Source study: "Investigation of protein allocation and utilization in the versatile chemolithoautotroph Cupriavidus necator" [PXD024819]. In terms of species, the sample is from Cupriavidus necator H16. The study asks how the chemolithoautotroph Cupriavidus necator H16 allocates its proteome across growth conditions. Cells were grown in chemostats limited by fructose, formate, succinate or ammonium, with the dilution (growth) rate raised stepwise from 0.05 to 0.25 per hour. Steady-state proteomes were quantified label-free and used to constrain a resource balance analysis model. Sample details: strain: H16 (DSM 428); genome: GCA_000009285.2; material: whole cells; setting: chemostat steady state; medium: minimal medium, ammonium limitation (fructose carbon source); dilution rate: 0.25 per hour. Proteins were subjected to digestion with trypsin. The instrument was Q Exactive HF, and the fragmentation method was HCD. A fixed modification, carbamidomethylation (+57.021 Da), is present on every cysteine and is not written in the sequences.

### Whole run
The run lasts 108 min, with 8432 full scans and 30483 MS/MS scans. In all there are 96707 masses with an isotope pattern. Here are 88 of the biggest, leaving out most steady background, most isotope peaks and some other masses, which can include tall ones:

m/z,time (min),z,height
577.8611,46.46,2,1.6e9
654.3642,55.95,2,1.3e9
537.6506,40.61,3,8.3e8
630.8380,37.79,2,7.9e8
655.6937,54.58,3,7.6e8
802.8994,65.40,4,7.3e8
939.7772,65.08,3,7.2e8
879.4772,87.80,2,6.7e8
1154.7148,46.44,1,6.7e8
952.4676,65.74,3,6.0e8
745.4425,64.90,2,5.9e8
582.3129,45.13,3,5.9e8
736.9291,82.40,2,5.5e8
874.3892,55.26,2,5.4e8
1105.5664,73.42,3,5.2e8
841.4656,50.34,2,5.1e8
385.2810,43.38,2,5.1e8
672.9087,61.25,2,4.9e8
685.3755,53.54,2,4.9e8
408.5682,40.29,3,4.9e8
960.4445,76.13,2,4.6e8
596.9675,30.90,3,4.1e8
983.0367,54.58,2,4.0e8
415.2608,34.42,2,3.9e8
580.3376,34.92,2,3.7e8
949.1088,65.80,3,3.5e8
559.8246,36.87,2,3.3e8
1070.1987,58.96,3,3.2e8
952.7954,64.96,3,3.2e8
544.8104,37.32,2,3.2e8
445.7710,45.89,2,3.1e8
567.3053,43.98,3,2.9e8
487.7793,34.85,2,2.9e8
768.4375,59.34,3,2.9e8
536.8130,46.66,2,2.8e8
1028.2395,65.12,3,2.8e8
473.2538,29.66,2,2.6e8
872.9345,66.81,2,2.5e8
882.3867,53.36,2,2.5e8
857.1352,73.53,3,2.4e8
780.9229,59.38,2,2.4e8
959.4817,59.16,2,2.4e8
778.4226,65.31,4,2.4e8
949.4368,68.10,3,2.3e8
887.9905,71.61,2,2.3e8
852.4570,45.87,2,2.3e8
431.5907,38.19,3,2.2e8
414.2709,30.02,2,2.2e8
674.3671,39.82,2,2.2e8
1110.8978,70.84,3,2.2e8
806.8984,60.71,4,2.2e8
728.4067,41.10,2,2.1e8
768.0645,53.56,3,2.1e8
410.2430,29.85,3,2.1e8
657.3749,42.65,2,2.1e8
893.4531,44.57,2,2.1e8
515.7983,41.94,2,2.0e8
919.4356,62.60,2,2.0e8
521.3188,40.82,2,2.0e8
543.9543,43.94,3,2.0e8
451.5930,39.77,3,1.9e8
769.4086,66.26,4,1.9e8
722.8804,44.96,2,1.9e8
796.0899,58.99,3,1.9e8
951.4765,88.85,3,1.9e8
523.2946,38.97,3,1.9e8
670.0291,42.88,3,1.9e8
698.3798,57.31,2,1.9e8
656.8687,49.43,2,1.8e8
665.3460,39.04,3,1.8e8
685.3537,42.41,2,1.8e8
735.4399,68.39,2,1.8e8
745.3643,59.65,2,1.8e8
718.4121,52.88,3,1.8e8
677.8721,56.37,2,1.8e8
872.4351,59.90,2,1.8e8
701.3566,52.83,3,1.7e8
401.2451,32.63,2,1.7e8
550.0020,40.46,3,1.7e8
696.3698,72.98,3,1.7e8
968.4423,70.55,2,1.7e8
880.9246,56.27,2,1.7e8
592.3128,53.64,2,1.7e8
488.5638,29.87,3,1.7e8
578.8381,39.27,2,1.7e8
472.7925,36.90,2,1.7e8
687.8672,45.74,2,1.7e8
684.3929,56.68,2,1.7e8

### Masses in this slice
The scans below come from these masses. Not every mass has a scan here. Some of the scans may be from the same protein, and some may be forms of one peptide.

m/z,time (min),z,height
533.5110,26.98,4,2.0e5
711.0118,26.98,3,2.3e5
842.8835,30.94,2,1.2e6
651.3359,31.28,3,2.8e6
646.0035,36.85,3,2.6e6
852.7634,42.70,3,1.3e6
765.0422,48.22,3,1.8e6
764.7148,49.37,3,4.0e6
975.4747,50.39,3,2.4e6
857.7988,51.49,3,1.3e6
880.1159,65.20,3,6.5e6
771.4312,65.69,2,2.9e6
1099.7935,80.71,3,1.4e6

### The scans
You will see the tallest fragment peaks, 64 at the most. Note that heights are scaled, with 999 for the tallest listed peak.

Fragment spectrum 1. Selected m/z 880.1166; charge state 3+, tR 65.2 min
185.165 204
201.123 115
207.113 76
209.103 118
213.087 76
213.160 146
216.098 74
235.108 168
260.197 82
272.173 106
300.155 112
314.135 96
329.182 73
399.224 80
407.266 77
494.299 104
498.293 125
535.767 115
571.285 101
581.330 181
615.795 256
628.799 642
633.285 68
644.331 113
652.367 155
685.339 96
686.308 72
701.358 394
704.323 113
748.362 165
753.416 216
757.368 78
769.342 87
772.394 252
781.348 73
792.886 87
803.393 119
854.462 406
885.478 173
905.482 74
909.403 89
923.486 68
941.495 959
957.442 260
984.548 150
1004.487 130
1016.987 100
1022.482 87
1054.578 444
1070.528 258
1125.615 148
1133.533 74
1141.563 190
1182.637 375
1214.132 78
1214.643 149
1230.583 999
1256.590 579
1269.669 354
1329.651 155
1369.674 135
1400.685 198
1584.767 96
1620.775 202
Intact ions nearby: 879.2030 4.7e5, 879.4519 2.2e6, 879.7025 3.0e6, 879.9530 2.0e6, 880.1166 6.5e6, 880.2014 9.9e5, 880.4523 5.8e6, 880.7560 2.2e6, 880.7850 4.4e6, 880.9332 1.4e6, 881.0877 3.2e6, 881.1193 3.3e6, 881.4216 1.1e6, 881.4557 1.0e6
Fragment assignments:
260.20: y2 +LK
407.27: y3 +F
494.30: y4 +S
581.33: y5 +S
652.37: y6 +A
753.42: y7 +T
854.46: y8 +T
941.50: y9 +S
1054.58: y10 +L
1125.62: y11 +A
1182.64: y12 +G
1269.67: y13 +S
235.11: b2 +YA
957.44: b9
1070.53: b10 +L
535.77: b10 2+
1141.56: b11 +A
571.29: b11 2+
1256.59: b12 +D
628.80: b12 2+
1369.67: b13 +L
685.34: b13 2+
757.37: b15 2+ +SG
1584.77: b16 +A
792.89: b16 2+
923.49: y9-H2O
748.36: b15-H2O 2+
207.11: a2
201.12: int LS
216.10: int SGA
300.16: int DAL
329.18: int LSGA
Call: YALQASHDALADLSGALSTTASSFLK, 99%

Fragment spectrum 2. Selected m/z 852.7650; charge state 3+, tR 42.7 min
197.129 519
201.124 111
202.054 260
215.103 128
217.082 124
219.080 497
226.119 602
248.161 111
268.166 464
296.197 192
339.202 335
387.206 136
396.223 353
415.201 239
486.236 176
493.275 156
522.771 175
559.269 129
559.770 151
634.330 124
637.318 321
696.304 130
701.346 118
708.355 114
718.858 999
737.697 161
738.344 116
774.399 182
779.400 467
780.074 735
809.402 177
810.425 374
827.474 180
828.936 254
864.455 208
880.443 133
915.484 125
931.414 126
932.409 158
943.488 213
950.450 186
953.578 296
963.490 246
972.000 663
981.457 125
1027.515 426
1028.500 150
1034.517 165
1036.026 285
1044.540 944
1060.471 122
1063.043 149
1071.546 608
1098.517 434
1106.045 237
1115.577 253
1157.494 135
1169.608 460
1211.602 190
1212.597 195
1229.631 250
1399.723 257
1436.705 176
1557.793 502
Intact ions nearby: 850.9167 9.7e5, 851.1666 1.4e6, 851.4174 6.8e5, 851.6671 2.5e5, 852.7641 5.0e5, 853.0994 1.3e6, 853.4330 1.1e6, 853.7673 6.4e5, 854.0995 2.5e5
Fragment assignments:
810.43: y8
1044.54: y10 +PH
522.77: y10 2+
1115.58: y11 +A
1399.72: y14 +GLN
1557.79: y16 +GT
779.40: y16 2+
828.94: y17 2+ +V
864.46: y18 2+ +A
943.49: y20 2+ +GT
972.00: y21 2+ +G
1036.03: y22 2+ +Q
1071.55: y23 2+ +A
1169.61: y25 2+ +PV
780.07: y25 3+
219.08: b2 +AM[+15.9949]
415.20: b4 +PV
486.24: b5 +A
1027.52: y10-NH3
1212.60: y12-NH3
963.49: y21-NH3 2+
1063.04: y23-NH3 2+
387.21: a4
197.13: int PV
268.17: int PVA
396.22: int PVAQ
Call: AM[+15.9949]PVAQGGTAVGTGLNAPHGFAAAFAR, 99%

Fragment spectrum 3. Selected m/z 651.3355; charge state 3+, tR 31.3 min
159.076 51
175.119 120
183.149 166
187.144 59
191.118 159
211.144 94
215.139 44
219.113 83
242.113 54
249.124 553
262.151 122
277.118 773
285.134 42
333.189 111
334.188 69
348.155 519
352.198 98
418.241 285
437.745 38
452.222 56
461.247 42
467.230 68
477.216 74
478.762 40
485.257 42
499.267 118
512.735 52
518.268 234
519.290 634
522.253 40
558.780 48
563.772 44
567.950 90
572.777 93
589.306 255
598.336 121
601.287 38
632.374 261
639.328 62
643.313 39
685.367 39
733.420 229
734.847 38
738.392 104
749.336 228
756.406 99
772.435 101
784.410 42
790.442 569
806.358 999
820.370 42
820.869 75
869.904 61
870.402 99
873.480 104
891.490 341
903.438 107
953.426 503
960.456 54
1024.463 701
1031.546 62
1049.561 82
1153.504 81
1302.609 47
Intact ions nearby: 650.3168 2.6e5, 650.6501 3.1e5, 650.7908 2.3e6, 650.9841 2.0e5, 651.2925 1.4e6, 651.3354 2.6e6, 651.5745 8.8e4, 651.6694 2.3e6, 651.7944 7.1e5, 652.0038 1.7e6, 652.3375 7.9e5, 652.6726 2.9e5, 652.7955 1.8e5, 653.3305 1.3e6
Fragment assignments:
175.12: y1 +R
262.15: y2 +S
418.24: y4 +GV
519.29: y5 +T
632.37: y6 +I
733.42: y7 +T
790.44: y8 +G
891.49: y9 +T
1049.56: y11 +GT
215.14: b2 +IT
352.20: b3 +H
499.27: b4 +F
598.34: b5 +V
685.37: b6 +S
756.41: b7 +A
903.44: b8 +M[+15.9949]
452.22: b8 2+
960.46: b9 +G
772.44: y8-H2O
873.48: y9-H2O
1031.55: y11-H2O
334.19: b3-H2O
738.39: b7-H2O
522.25: b10-H2O 2+
572.78: b11-H2O 2+
601.29: b12-H2O 2+
1302.61: b13-H2O
187.14: a2
Call: ITHFVSAM[+15.9949]GTTGTITGVSR, 99%
Another precursor seems to contribute: FEAFGCAGQASR (2+), giving b2 277.12, y3 333.19, b3 348.16, y4 461.25, y5 518.27, y6 589.31, y7 749.34, y8 806.36, y9 953.43, y10 1024.46, y11 1153.50

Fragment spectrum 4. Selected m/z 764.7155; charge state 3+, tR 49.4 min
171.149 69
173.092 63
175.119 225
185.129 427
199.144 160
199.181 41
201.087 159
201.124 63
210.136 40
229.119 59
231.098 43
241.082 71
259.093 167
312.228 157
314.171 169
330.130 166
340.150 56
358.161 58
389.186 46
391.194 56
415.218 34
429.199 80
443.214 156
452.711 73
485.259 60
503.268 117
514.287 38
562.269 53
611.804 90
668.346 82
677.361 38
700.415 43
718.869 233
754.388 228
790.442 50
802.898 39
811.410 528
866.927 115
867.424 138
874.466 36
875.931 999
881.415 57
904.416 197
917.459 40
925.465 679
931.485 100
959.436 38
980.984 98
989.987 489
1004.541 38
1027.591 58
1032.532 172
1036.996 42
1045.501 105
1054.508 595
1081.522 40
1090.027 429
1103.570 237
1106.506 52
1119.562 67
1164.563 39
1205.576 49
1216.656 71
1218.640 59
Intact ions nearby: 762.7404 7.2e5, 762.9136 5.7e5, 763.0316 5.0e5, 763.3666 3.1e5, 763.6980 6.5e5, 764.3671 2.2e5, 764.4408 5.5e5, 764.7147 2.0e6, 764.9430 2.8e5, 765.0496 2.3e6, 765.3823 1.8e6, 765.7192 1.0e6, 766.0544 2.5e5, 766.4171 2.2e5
Fragment assignments:
175.12: y1 +R
503.27: y4 +RGD
562.27: y9 2+
611.80: y10 2+ +V
668.35: y11 2+ +I
718.87: y12 2+ +T
754.39: y13 2+ +A
811.41: y14 2+ +N
875.93: y15 2+ +E
925.47: y16 2+ +V
989.99: y17 2+ +E
1054.51: y18 2+ +E
1090.03: y19 2+ +A
185.13: b2 +IA
314.17: b3 +E
443.21: b4 +E
485.26: y4-H2O
959.44: y8-NH3
1106.51: y9-NH3
1205.58: y10-NH3
802.90: y14-NH3 2+
866.93: y15-H2O 2+
867.42: y15-NH3 2+
980.98: y17-H2O 2+
1045.50: y18-H2O 2+
1081.52: y19-NH3 2+
415.22: a4
171.15: int VV-CO
173.09: int AT
199.14: int VV
201.09: int AE
201.12: int EV-CO
229.12: int EV
231.10: int EE-CO
241.08: int EE-H2O
259.09: int EE
330.13: int AEE
340.15: int EEV-H2O
358.16: int EEV
429.20: int AEEV
Call: IAEEVENATIVFVVCDRGDR, 99%

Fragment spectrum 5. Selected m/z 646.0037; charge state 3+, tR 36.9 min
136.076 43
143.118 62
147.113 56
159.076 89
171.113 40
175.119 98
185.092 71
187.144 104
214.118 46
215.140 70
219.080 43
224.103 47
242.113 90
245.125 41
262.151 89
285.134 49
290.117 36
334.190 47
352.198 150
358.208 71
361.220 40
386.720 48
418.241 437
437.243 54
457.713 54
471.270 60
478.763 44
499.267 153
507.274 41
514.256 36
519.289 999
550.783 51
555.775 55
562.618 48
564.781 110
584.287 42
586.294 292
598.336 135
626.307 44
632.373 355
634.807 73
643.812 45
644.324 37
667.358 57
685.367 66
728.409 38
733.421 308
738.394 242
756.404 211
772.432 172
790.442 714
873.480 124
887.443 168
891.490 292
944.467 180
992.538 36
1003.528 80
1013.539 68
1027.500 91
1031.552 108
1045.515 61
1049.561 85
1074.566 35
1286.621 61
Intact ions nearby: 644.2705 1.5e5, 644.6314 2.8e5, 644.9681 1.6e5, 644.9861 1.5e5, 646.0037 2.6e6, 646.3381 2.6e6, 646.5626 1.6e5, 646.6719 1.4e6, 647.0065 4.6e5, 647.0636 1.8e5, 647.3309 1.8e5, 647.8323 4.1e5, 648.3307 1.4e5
Compared with scan 3, this peptide measures about 16.00 Da lighter. The peaks in common include scan 3's y2, y4, y5, y6, y7, y8, y9 and y11. Moved by the same mass: scan 3's b8 to 887.44, b9 to 944.47.
Fragment assignments:
175.12: y1 +R
262.15: y2 +S
361.22: y3 +V
418.24: y4 +G
519.29: y5 +T
632.37: y6 +I
733.42: y7 +T
790.44: y8 +G
891.49: y9 +T
992.54: y10 +T
1049.56: y11 +G
215.14: b2 +IT
352.20: b3 +H
499.27: b4 +F
598.34: b5 +V
685.37: b6 +S
756.40: b7 +A
887.44: b8 +M
944.47: b9 +G
1045.52: b10 +T
245.13: y2-NH3
358.21: y7-H2O 2+
772.43: y8-H2O
386.72: y8-H2O 2+
873.48: y9-H2O
437.24: y9-H2O 2+
1031.55: y11-H2O
334.19: b3-H2O
667.36: b6-H2O
738.39: b7-H2O
1027.50: b10-H2O
514.26: b10-H2O 2+
564.78: b11-H2O 2+
1286.62: b13-H2O
643.81: b13-H2O 2+
187.14: a2
471.27: a4
728.41: a7
159.08: int SA
285.13: int HF
290.12: int SAM
Call: ITHFVSAMGTTGTITGVSR, 99%

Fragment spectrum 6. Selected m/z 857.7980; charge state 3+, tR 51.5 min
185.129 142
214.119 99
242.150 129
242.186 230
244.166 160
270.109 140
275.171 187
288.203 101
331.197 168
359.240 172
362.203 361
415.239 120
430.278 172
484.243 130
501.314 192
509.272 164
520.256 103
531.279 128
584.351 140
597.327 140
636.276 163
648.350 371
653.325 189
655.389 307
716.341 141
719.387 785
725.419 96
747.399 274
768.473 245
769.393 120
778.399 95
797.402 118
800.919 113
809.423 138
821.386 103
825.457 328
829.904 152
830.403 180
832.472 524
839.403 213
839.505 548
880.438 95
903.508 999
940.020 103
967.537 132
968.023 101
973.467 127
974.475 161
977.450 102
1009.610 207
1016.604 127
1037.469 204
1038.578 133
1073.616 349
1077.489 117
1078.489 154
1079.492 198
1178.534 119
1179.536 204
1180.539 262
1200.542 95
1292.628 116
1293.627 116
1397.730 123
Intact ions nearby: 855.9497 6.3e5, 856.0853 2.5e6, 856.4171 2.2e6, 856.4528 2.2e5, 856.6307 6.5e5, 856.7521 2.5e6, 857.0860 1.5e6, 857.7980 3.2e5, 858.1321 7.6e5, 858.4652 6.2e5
Fragment assignments:
288.20: y2 +IR
359.24: y3 +A
430.28: y4 +A
501.31: y5 +A
648.35: y6 +M[+15.9949]
719.39: y7 +A
832.47: y8 +L
903.51: y9 +A
1073.62: y11 +GI
242.19: b2 +IK
725.42: b7
967.54: b9 +IE
1038.58: b10 +A
1397.73: b14
778.40: b16 2+ +TG
584.35: y6-CH4SO
655.39: y7-CH4SO
768.47: y8-CH4SO
839.51: y9-CH4SO
1009.61: y11-CH4SO
769.39: b16-H2O 2+
214.12: int AAA
242.15: int GIA
270.11: int PGD
484.24: int PGDTL
597.33: int PGDTLI
Call: IKPGDTLIEATSGNTGIALAM[+15.9949]AAAIR, 99%

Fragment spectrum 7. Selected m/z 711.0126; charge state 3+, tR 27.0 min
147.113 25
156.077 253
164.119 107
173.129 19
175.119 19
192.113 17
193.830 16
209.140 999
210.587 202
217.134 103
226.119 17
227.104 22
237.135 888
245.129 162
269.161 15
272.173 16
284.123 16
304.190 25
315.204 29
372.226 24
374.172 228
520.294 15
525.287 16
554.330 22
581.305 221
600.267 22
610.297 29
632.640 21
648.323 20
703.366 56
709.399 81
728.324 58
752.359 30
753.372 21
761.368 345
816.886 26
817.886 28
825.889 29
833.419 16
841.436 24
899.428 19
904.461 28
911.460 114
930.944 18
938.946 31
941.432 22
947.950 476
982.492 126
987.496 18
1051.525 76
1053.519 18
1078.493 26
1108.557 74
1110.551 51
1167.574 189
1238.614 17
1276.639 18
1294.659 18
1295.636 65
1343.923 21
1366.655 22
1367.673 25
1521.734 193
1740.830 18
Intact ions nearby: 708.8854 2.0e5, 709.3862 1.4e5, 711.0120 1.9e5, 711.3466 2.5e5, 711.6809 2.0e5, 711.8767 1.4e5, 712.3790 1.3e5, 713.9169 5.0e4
Fragment assignments:
156.08: y1 +H
269.16: y2 +I
581.31: y6
709.40: y7 +K
911.46: y9 +SD
982.49: y10 +A
1110.55: y12 +GA
1167.57: y13 +G
1238.61: y14 +A
1295.64: y15 +G
648.32: y15 2+
1521.73: y17 +PE
761.37: y17 2+
825.89: y18 2+ +E
899.43: y19 2+ +F
947.95: y20 2+ +P
237.14: b2 +HV
610.30: b5 +PFE
1078.49: b11
752.36: y17-H2O 2+
816.89: y18-H2O 2+
938.95: y20-H2O 2+
209.14: a2
217.13: int PF-CO
227.10: int EP
245.13: int PF
284.12: int PEG
374.17: int PFE
600.27: int PFEPE
Call: HVPFEPEGAGGAASDKPGGTIH, 99%
Another precursor seems to contribute: RATVGANYAFGPAK (2+), giving y1 147.11, y3 315.20, y4 372.23, b9 904.46, b10 1051.53, b11 1108.56, b13 1276.64

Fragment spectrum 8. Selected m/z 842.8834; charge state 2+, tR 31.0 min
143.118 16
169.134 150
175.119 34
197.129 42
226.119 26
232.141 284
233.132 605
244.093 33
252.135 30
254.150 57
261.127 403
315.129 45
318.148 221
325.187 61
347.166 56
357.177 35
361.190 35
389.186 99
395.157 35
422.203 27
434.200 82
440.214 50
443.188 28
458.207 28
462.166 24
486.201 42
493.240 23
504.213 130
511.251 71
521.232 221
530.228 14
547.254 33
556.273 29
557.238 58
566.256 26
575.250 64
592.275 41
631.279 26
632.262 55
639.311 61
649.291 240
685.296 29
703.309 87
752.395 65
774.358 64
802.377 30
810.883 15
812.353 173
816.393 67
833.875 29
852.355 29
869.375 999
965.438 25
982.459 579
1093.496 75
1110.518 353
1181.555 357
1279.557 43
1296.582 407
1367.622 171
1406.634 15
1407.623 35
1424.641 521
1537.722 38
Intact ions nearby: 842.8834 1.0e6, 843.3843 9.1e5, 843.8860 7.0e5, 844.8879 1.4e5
Fragment assignments:
175.12: y1 +R
232.14: y2 +G
347.17: y3 +D
434.20: y4 +S
521.23: y5 +S
649.29: y6 +Q
812.35: y7 +Y
869.38: y8 +G
982.46: y9 +L
1110.52: y10 +Q
1181.56: y11 +A
1296.58: y12 +D
1367.62: y13 +A
1424.64: y14 +G
1537.72: y15 +L
261.13: b2 +M[+15.9949]L
318.15: b3 +G
389.19: b4 +A
504.21: b5 +D
575.25: b6 +A
703.31: b7 +Q
816.39: b8 +L
631.28: y6-H2O
632.26: y6-NH3
852.36: y8-NH3
965.44: y9-NH3
1093.50: y10-NH3
547.25: y10-NH3 2+
1279.56: y12-NH3
1406.63: y14-H2O
1407.62: y14-NH3
197.13: b2-CH4SO
254.15: b3-CH4SO
325.19: b4-CH4SO
440.21: b5-CH4SO
486.20: b5-H2O
511.25: b6-CH4SO
557.24: b6-H2O
639.31: b7-CH4SO
685.30: b7-H2O
752.40: b8-CH4SO
233.13: a2
361.19: a4
810.88: p-CH4SO 2+
833.88: p-H2O 2+
244.09: int GAD
315.13: int DAQ
357.18: int LGAD
Call: M[+15.9949]LGADAQLGYQSSDGR, 99%

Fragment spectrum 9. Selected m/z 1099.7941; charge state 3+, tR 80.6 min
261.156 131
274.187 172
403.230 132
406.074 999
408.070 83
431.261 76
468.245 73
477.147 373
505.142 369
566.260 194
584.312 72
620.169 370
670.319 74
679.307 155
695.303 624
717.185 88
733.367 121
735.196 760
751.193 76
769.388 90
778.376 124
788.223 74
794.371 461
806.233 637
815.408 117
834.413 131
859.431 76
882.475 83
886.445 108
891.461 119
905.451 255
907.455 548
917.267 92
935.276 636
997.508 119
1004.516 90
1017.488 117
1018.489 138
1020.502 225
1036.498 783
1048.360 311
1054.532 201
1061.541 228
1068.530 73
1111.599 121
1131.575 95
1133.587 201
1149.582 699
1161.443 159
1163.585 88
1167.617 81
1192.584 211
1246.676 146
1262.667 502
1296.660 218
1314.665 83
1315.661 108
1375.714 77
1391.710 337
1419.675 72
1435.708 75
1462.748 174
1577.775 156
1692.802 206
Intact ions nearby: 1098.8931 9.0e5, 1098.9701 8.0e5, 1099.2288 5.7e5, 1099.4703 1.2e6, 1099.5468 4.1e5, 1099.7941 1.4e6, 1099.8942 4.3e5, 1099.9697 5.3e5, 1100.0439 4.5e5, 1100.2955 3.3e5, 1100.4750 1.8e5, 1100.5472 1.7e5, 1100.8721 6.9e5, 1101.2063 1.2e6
Fragment assignments: -
Call: unknown

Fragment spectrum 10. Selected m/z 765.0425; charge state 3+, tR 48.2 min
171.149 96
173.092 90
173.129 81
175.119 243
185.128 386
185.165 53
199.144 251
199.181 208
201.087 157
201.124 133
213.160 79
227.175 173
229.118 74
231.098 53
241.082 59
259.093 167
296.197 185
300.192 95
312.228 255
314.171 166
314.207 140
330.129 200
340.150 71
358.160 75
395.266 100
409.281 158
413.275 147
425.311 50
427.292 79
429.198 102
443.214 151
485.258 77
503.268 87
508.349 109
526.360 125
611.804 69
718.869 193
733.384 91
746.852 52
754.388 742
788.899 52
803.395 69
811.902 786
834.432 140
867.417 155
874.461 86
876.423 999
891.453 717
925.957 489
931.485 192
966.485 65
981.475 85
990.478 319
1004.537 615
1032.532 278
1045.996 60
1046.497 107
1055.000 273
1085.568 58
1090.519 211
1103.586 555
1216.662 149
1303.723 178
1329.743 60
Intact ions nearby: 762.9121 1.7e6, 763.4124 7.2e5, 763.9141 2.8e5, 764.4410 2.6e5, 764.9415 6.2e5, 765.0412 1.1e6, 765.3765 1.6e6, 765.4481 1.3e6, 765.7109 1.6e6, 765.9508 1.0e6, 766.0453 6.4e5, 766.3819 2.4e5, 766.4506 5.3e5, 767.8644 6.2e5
Against scan 4, this peptide measures about 0.98 Da heavier. Recurring here: that scan's b2, b3, b4, y1, y4, y10 2+, y12 2+ and y13 2+. Shifted by that mass, divided by the ion's charge: that scan's y14 2+ to 811.90, y15 2+ to 876.42, y16 2+ to 925.96, y17 2+ to 990.48, y18 2+ to 1055.00.
Fragment assignments:
175.12: y1 +R
503.27: y4 +RGD
611.80: y10 2+
718.87: y12 2+ +TI
754.39: y13 2+ +A
811.90: y14 2+ +N[+0.9840]
876.42: y15 2+ +E
925.96: y16 2+ +V
990.48: y17 2+ +E
1055.00: y18 2+ +E
1090.52: y19 2+ +A
185.13: b2 +IA
314.17: b3 +E
443.21: b4 +E
485.26: y4-H2O
803.40: y14-NH3 2+
867.42: y15-H2O 2+
981.48: y17-H2O 2+
1046.00: y18-H2O 2+
171.15: int VV-CO
173.09: int AT
185.17: int IV-CO
199.14: int VV
201.09: int AE
201.12: int EV-CO
213.16: int IV
229.12: int EV
231.10: int EE-CO
241.08: int EE-H2O
259.09: int EE
296.20: int TIV-H2O
314.21: int TIV
330.13: int AEE
340.15: int EEV-H2O
358.16: int EEV
429.20: int AEEV
1046.50: y18-H2O 2+ M+1
Call: IAEEVEN[+0.9840]ATIVFVVCDRGDR, 99%

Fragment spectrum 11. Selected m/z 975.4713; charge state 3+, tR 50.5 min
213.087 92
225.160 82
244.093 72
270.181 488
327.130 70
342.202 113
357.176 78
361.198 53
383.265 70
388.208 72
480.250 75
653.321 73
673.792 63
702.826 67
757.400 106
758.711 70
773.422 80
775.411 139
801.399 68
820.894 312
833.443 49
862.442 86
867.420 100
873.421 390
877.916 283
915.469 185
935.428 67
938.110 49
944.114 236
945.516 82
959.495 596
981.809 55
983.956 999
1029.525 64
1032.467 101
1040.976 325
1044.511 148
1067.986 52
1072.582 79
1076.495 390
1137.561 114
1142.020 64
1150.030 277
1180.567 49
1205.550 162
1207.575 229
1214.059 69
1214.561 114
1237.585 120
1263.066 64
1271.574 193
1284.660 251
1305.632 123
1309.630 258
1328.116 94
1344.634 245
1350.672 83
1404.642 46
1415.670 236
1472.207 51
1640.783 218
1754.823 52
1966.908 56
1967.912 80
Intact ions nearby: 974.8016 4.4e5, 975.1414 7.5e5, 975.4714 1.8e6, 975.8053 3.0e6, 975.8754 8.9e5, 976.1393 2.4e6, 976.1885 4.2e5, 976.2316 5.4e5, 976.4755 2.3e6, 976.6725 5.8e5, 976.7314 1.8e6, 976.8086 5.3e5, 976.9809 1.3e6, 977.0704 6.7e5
Fragment assignments:
361.20: y2 +WR
757.40: y6
915.47: y8 +GT
1044.51: y9 +E
1207.58: y10 +Y
1344.63: y11 +H
1415.67: y12 +A
1640.78: y14 +PQ
820.89: y14 2+
1754.82: y15 +N
877.92: y15 2+
935.43: y16 2+ +D
1966.91: y17 +P
983.96: y17 2+
1040.98: y18 2+ +N
1076.50: y19 2+ +A
1150.03: y20 2+ +F
1214.06: y21 2+ +Q
1271.57: y22 2+ +D
1328.12: y23 2+ +L
270.18: b3 +GVI
383.27: b4 +L
773.42: b7 +DQF
1032.47: y18-NH3 2+
1067.99: y19-NH3 2+
1205.55: y21-NH3 2+
1263.07: y22-NH3 2+
213.09: int PD
244.09: int DQ
327.13: int NPD
342.20: int ILD
357.18: int LDQ
1214.56: y21 2+ M+1
1967.91: y17 M+1
Call: GVILDQFANPDNPQAHYEGTGPEIWR, 99%

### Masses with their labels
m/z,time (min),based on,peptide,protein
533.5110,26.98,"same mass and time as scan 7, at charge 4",HVPFEPEGAGGAASDKPGGTIH,Uncharacterized protein (Q0K512)
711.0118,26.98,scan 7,HVPFEPEGAGGAASDKPGGTIH,Uncharacterized protein (Q0K512)
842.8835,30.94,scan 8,M[+15.9949]LGADAQLGYQSSDGR,Uncharacterized protein (Q0K512)
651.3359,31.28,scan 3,ITHFVSAM[+15.9949]GTTGTITGVSR,cysK1
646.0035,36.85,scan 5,ITHFVSAMGTTGTITGVSR,cysK1
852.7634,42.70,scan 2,AM[+15.9949]PVAQGGTAVGTGLNAPHGFAAAFAR,fumC
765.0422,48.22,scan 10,IAEEVEN[+0.9840]ATIVFVVCDRGDR,cysK1
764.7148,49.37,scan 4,IAEEVENATIVFVVCDRGDR,cysK1
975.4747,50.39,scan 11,GVILDQFANPDNPQAHYEGTGPEIWR,cysK1
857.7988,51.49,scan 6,IKPGDTLIEATSGNTGIALAM[+15.9949]AAAIR,cysK1
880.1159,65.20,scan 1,YALQASHDALADLSGALSTTASSFLK,fumC
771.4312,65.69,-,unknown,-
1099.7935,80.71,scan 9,unknown,-

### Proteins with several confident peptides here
- Scans 1 and 2: 2 peptides of Fumarate hydratase class II (fumC, Q0K515). These scans cover residues 227-253 and 270-295 of its 468 residues.
- Scans 3, 4, 5, 6, 10 and 11: 4 peptides of Cysteine synthase (cysK1, Q0KDG7). These scans cover residues 64-89, 141-166, 172-190 and 272-291 of its 300 residues.
- Scans 7 and 8: 2 peptides of Uncharacterized protein (H16_B0106, Q0K512). These scans cover residues 87-124 of its 124 residues.